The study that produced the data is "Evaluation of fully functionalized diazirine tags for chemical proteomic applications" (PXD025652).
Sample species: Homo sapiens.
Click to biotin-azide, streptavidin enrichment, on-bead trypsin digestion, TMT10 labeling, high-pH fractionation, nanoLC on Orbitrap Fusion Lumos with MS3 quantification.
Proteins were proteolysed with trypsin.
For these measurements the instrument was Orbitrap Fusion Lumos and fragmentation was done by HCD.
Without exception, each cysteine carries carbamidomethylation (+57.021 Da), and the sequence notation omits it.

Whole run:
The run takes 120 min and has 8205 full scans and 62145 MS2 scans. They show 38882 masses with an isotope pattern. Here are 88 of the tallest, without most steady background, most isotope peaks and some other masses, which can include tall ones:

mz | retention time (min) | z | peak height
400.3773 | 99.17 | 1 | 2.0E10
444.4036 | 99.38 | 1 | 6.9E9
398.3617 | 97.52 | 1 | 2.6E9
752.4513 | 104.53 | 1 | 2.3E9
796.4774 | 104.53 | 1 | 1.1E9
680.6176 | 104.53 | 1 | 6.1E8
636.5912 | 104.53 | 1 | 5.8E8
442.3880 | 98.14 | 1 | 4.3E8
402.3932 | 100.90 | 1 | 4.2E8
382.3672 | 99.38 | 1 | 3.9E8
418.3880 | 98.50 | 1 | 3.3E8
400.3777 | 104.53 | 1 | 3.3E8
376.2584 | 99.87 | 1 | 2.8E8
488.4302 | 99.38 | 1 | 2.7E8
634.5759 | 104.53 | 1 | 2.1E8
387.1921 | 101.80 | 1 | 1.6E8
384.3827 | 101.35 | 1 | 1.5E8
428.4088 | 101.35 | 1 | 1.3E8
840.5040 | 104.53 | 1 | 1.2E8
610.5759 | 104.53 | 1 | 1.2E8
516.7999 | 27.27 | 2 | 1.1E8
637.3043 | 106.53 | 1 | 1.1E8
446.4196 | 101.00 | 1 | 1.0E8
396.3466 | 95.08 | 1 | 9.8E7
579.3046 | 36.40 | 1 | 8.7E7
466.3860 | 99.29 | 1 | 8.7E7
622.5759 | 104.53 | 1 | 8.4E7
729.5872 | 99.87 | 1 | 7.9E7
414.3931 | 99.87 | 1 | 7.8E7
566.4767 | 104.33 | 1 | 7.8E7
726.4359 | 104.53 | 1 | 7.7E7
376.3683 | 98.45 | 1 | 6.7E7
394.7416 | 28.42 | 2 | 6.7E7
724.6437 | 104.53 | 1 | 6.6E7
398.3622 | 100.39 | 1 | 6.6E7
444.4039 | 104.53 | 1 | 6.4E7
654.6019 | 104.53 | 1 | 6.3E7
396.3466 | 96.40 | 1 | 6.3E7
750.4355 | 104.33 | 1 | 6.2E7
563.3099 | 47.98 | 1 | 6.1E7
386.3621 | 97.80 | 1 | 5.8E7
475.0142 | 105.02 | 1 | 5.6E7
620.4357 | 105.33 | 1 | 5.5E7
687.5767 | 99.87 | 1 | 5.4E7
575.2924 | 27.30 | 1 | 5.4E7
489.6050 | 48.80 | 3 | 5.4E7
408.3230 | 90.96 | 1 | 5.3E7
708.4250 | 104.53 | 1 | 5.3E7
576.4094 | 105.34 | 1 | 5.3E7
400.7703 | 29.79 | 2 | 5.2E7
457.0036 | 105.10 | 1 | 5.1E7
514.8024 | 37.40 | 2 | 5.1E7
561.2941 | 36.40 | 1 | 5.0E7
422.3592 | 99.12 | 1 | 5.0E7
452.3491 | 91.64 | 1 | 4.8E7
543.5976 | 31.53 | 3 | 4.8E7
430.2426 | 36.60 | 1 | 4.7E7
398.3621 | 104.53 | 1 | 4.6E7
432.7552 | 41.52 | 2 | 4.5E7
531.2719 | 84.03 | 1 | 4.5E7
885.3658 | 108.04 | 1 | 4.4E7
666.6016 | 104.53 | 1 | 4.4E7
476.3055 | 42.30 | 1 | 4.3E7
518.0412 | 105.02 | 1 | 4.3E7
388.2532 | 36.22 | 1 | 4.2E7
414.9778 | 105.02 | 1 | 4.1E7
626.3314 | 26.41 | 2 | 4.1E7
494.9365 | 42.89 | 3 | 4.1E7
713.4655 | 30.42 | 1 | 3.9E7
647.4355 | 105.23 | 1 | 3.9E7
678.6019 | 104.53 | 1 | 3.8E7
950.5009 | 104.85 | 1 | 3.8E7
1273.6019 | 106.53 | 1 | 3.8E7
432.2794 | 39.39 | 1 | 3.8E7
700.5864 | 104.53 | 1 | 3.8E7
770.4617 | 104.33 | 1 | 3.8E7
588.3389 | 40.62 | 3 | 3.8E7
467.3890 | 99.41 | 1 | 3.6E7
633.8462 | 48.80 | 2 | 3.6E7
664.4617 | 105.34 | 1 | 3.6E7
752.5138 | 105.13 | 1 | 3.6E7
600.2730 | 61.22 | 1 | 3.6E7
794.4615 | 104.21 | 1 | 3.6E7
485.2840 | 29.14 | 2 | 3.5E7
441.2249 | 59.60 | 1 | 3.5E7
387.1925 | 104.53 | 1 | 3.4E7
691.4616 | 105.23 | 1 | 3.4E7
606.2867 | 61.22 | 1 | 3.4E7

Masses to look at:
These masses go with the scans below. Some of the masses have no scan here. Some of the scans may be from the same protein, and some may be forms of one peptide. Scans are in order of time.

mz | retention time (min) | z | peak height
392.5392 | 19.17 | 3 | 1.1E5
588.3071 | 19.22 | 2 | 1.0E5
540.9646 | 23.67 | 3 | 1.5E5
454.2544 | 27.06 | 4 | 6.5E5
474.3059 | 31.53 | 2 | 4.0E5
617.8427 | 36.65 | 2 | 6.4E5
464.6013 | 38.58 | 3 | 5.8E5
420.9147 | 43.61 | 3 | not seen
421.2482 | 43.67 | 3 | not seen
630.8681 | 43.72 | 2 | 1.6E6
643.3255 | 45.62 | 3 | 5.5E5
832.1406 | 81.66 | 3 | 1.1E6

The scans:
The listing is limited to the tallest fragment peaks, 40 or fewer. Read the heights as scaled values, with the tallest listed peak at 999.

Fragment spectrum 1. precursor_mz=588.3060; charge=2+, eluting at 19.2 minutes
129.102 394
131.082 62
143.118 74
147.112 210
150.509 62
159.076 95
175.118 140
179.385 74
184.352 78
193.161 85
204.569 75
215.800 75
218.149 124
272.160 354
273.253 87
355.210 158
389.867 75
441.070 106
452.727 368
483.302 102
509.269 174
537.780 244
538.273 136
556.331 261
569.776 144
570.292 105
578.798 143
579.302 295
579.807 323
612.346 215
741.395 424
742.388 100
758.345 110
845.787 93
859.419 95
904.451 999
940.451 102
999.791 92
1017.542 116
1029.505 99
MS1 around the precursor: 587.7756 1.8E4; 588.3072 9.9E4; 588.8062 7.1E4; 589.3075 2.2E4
Top candidate: TGIYEEKHAK [high, 99%]
Source protein: Calnexin (CANX, P27824)
Peak assignments: [(147.11, "y1+ +K"), (218.15, "y2+ +A"), (355.21, "y3+ +H"), (483.30, "y4+ +K"), (612.35, "y5+ +E"), (741.40, "y6+ +E"), (904.45, "y7+ +Y"), (452.73, "y7++"), (1017.54, "y8+ +I"), (509.27, "y8++"), (537.78, "y9++ +G"), (159.08, "b2+ +TG"), (272.16, "b3+ +I"), (1029.51, "b9+"), (129.10, "y1-H2O+"), (940.45, "b8-H2O+"), (131.08, "a2+"), (579.30, "p-H2O++"), (579.81, "p-H2O++ 13C")]

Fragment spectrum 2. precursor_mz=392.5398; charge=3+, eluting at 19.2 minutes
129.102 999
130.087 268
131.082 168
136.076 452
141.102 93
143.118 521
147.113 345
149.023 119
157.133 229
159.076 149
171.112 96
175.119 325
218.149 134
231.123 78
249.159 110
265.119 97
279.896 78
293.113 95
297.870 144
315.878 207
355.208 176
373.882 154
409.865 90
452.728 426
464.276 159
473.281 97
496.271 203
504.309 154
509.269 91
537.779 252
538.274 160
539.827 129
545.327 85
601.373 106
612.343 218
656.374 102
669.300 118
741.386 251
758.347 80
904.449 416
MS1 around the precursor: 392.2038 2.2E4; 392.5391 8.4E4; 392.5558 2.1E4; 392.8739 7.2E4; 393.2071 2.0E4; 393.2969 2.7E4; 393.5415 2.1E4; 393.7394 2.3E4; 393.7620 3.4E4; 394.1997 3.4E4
The same neutral mass as scan 1, at another charge and at about the same time. The peaks in common include scan 1's y2+, y3+, y5+, y6+, y7+, y7++, y8++ and y9++.
Top candidate: TGIYEEKHAK [high, 99%]
Source protein: Calnexin (CANX, P27824)
Peak assignments: [(147.11, "y1+ +K"), (218.15, "y2+ +A"), (355.21, "y3+ +H"), (612.34, "y5+ +EK"), (741.39, "y6+ +E"), (904.45, "y7+ +Y"), (452.73, "y7++"), (509.27, "y8++ +I"), (537.78, "y9++ +G"), (159.08, "b2+ +TG"), (129.10, "y1-H2O+"), (130.09, "y1-NH3+"), (131.08, "a2+"), (143.12, "GI-CO internal"), (171.11, "GI internal"), (265.12, "YE-CO internal"), (293.11, "YE internal"), (136.08, "immonium Y")]

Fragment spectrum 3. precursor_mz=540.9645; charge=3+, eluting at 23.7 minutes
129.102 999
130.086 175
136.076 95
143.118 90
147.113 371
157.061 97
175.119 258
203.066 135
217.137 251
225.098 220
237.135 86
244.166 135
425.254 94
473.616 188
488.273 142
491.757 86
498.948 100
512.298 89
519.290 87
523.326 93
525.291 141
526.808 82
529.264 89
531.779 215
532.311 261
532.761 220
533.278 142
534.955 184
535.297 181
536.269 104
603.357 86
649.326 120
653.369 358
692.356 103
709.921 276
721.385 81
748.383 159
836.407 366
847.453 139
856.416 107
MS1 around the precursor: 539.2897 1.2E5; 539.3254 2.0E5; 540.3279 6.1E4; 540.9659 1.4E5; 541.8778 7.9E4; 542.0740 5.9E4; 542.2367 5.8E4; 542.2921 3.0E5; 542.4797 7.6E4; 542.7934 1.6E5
Top candidate: SDLTTKKVVDNTTAK [high, 99%]
Source protein: Ras-related protein Rab-1B (RAB1B, Q9H0U4) (or a close relative)
Peak assignments: [(147.11, "y1+ +K"), (649.33, "y6+"), (748.38, "y7+ +V"), (847.45, "y8+ +V"), (488.27, "y9++ +K"), (653.37, "y12++ +TTK"), (709.92, "y13++ +L"), (203.07, "b2+ +SD"), (129.10, "y1-H2O+"), (130.09, "y1-NH3+"), (534.96, "p-H2O+++"), (535.30, "p-NH3+++")]

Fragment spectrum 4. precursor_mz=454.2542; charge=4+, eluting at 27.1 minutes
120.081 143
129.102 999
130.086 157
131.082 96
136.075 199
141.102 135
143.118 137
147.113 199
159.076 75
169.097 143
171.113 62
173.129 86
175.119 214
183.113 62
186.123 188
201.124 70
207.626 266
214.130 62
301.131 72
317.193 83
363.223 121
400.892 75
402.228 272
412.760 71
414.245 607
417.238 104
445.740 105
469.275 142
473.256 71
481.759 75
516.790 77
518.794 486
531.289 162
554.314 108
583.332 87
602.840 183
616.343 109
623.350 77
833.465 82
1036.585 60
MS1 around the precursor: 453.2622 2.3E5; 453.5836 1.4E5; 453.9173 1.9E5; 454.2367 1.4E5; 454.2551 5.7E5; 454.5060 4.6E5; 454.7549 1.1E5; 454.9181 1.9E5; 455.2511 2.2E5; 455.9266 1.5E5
Top candidate: GRPSGKGIVEFSGKPAAR [fairly high, 90%]
Source protein: Non-POU domain-containing octamer-binding protein (NONO, Q15233)
Peak assignments: [(175.12, "y1+ +R"), (317.19, "y3+ +AA"), (414.25, "y4+ +P"), (207.63, "y4++"), (833.47, "y8+"), (417.24, "y8++"), (481.76, "y9++ +E"), (531.29, "y10++ +V"), (616.34, "y12++ +GI"), (214.13, "b2+ +GR"), (583.33, "b6+"), (120.08, "immonium F")]

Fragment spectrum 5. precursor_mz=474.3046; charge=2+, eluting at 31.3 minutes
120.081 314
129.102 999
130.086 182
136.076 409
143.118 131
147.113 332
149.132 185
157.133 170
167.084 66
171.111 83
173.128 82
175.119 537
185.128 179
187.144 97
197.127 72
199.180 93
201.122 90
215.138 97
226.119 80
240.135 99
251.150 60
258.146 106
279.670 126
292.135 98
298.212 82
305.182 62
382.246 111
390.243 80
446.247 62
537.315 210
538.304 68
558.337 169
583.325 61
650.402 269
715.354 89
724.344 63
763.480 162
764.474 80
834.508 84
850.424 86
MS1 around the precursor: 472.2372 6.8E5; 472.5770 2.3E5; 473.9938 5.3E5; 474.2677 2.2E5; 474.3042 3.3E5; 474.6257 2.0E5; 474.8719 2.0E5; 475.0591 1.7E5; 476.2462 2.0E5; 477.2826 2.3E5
Top candidate: LAILYAKR [high, 99%]
Source protein: Putative protein FAM10A4 (ST13P4, Q8IZP2) (or a close relative)
Peak assignments: [(175.12, "y1+ +R"), (537.32, "y4+ +YAK"), (650.40, "y5+ +L"), (763.48, "y6+ +I"), (382.25, "y6++"), (834.51, "y7+ +A"), (185.13, "b2+ +LA"), (298.21, "b3+ +I"), (157.13, "a2+"), (136.08, "immonium Y")]

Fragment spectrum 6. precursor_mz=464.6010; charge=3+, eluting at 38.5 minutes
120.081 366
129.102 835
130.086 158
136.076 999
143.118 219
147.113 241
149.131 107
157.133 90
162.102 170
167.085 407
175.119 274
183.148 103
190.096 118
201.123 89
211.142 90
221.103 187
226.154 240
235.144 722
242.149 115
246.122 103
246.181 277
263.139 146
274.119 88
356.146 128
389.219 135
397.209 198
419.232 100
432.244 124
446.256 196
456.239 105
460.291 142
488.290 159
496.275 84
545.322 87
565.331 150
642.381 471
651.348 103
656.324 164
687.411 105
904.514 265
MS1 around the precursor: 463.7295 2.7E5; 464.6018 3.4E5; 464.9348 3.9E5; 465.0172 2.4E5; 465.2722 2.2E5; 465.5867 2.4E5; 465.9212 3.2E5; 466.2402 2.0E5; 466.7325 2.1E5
Top candidate: YVPKYVPLADVK [high, 99%]
Source protein: Lamina-associated polypeptide 2, isoforms beta/gamma (TMPO, P42167)
Peak assignments: [(147.11, "y1+ +K"), (246.18, "y2+ +V"), (432.24, "y4+ +AD"), (545.32, "y5+ +L"), (642.38, "y6+ +P"), (904.51, "y8+ +YV"), (565.33, "y10++ +PK"), (263.14, "b2+ +YV"), (488.29, "b4+ +PK"), (651.35, "b5+ +Y"), (129.10, "y1-H2O+"), (130.09, "y1-NH3+"), (235.14, "a2+"), (460.29, "a4+"), (183.15, "PL-CO internal"), (211.14, "PL internal"), (226.15, "PK internal"), (389.22, "PKY internal"), (397.21, "PLAD internal"), (496.28, "PLADV internal"), (136.08, "immonium Y")]

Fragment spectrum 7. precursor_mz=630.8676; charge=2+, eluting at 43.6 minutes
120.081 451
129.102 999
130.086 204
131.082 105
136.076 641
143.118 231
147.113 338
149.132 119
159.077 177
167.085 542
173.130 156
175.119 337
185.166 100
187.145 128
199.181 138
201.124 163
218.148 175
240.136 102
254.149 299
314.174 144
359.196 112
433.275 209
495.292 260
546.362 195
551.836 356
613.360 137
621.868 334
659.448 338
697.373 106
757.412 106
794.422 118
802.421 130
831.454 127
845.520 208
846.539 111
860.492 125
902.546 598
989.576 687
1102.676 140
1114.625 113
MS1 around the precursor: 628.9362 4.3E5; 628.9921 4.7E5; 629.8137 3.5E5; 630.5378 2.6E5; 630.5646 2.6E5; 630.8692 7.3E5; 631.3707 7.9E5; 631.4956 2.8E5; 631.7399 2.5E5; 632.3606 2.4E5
Top candidate: GTLSGWILSKAK [high, 99%]
Source protein: Calnexin (CANX, P27824)
Peak assignments: [(147.11, "y1+ +K"), (218.15, "y2+ +A"), (433.28, "y4+ +SK"), (546.36, "y5+ +L"), (659.45, "y6+ +I"), (845.52, "y7+ +W"), (902.55, "y8+ +G"), (989.58, "y9+ +S"), (495.29, "y9++"), (1102.68, "y10+ +L"), (551.84, "y10++"), (159.08, "b2+ +GT"), (359.20, "b4+ +LS"), (1114.63, "b11+"), (129.10, "y1-H2O+"), (130.09, "y1-NH3+"), (201.12, "y2-NH3+"), (254.15, "b3-H2O+"), (697.37, "b7-H2O+"), (131.08, "a2+"), (621.87, "p-H2O++")]

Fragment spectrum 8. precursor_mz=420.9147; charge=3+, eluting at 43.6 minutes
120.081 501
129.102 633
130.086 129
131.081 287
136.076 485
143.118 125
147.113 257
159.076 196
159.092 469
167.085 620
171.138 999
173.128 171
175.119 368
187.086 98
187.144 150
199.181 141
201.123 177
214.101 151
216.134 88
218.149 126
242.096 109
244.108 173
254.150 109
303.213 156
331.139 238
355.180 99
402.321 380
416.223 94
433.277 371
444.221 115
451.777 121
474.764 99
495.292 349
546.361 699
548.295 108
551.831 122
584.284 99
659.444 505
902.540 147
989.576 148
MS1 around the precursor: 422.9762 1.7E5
Same neutral mass as scan 7, in a different charge state and at about the same time. Recurring here: that scan's y2+, y4+, y5+, y6+, y8+, y9+, y9++ and y10++.
Top candidate: GTLSGWILSKAK [high, 99%]
Source protein: Calnexin (CANX, P27824)
Peak assignments: [(147.11, "y1+ +K"), (218.15, "y2+ +A"), (433.28, "y4+ +SK"), (546.36, "y5+ +L"), (659.44, "y6+ +I"), (902.54, "y8+ +GW"), (451.78, "y8++"), (989.58, "y9+ +S"), (495.29, "y9++"), (551.83, "y10++ +L"), (159.08, "b2+ +GT"), (129.10, "y1-H2O+"), (130.09, "y1-NH3+"), (201.12, "y2-NH3+"), (254.15, "b3-H2O+"), (584.28, "b6-H2O+"), (131.08, "a2+"), (216.13, "SK internal"), (244.11, "GW internal"), (331.14, "SGW internal"), (444.22, "LSGW internal"), (159.09, "immonium W")]

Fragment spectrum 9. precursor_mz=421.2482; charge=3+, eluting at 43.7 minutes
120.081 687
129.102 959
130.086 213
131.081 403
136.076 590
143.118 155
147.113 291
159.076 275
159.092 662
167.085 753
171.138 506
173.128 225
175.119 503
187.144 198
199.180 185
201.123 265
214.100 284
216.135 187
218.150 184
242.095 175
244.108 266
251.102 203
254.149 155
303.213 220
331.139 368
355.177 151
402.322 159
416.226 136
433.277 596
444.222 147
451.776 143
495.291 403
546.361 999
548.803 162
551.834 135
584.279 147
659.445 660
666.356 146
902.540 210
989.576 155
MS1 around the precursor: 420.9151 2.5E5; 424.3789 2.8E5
Top candidate: GTLSGWILSKAK as its M+1 isotope [high, 99%]
Source protein: Calnexin (CANX, P27824)
Peak assignments: [(147.11, "y1+ +K"), (218.15, "y2+ +A"), (433.28, "y4+ +SK"), (546.36, "y5+ +L"), (659.45, "y6+ +I"), (902.54, "y8+ +GW"), (451.78, "y8++"), (989.58, "y9+ +S"), (495.29, "y9++"), (551.83, "y10++ +L"), (159.08, "b2+ +GT"), (129.10, "y1-H2O+"), (130.09, "y1-NH3+"), (201.12, "y2-NH3+"), (254.15, "b3-H2O+"), (584.28, "b6-H2O+"), (131.08, "a2+"), (216.14, "SK internal"), (244.11, "GW internal"), (331.14, "SGW internal"), (444.22, "LSGW internal"), (159.09, "immonium W")]

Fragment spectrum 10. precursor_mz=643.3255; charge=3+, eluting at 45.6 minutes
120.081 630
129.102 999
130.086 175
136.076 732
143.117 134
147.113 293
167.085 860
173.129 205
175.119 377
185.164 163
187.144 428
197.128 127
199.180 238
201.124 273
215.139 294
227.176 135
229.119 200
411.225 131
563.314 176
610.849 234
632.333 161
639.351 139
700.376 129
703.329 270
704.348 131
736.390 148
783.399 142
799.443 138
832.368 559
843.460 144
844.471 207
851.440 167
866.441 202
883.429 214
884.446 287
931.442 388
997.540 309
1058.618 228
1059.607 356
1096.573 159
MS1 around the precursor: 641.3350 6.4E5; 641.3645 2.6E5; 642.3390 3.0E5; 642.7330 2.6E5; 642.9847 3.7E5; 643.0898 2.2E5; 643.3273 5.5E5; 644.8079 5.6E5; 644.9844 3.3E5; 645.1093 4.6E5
Top candidate: TGYLKGYTLVEYETYK [high, 99%]
Source protein: RNA-binding protein 8A (RBM8A, Q9Y5S9)
Peak assignments: [(147.11, "y1+ +K"), (411.23, "y3+ +TY"), (703.33, "y5+ +YE"), (832.37, "y6+ +E"), (931.44, "y7+ +V"), (563.31, "b5+"), (783.40, "b7+ +GY"), (884.45, "b8+ +T"), (997.54, "b9+ +L"), (129.10, "y1-H2O+"), (130.09, "y1-NH3+"), (866.44, "b8-H2O+"), (136.08, "immonium Y")]

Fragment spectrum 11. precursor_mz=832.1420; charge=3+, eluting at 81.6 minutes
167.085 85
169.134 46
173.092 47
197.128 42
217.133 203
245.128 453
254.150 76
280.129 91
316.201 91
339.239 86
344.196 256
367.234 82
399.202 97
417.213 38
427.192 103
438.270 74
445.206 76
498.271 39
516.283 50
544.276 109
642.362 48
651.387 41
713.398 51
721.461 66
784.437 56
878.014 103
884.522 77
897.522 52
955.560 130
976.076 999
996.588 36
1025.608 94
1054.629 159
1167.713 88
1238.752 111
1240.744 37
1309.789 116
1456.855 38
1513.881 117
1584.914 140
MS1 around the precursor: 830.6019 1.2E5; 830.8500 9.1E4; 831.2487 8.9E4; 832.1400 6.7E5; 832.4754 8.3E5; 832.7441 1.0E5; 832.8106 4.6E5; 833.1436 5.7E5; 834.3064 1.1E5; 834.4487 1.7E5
Top candidate: EAPFVPVGIAGFAAIVAYGLYKLK [high, 99%]
Source protein: HIG1 domain family member 1A, mitochondrial (HIGD1A, Q9Y241)
Peak assignments: [(721.46, "y6+"), (884.52, "y7+ +Y"), (955.56, "y8+ +A"), (1054.63, "y9+ +V"), (1167.71, "y10+ +I"), (1238.75, "y11+ +A"), (1309.79, "y12+ +A"), (1456.86, "y13+ +F"), (1513.88, "y14+ +G"), (1584.91, "y15+ +A"), (878.01, "y17++ +GI"), (976.08, "y19++ +PV"), (1025.61, "y20++ +V"), (445.21, "b4+"), (544.28, "b5+ +V"), (280.13, "b3-H2O+"), (173.09, "a2+"), (417.21, "a4+"), (516.28, "a5+"), (169.13, "VP-CO internal"), (197.13, "VP internal"), (217.13, "PF-CO internal"), (245.13, "PF internal"), (254.15, "PVG internal"), (344.20, "PFV internal"), (367.23, "PVGI internal"), (438.27, "PVGIA internal")]

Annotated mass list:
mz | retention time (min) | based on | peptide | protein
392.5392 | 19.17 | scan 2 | TGIYEEKHAK | CANX
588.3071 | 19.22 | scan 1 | TGIYEEKHAK | CANX
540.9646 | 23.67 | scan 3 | SDLTTKKVVDNTTAK | RAB1B (or a close relative)
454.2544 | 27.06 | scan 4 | GRPSGKGIVEFSGKPAAR | NONO
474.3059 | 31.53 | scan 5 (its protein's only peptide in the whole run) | LAILYAKR | ST13P4 (or a close relative) (rests on one peptide)
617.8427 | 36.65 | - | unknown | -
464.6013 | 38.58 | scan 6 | YVPKYVPLADVK | TMPO
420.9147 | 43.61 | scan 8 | GTLSGWILSKAK | CANX
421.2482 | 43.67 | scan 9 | GTLSGWILSKAK as its M+1 isotope | CANX
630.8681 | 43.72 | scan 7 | GTLSGWILSKAK | CANX
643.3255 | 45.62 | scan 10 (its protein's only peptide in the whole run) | TGYLKGYTLVEYETYK | RBM8A (rests on one peptide)
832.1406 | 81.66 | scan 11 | EAPFVPVGIAGFAAIVAYGLYKLK | HIGD1A

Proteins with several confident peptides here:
- Scans 1, 2, 7, 8 and 9: 2 peptides of Calnexin (CANX, P27824). These scans cover residues 78-89 and 211-220 of its 592 residues.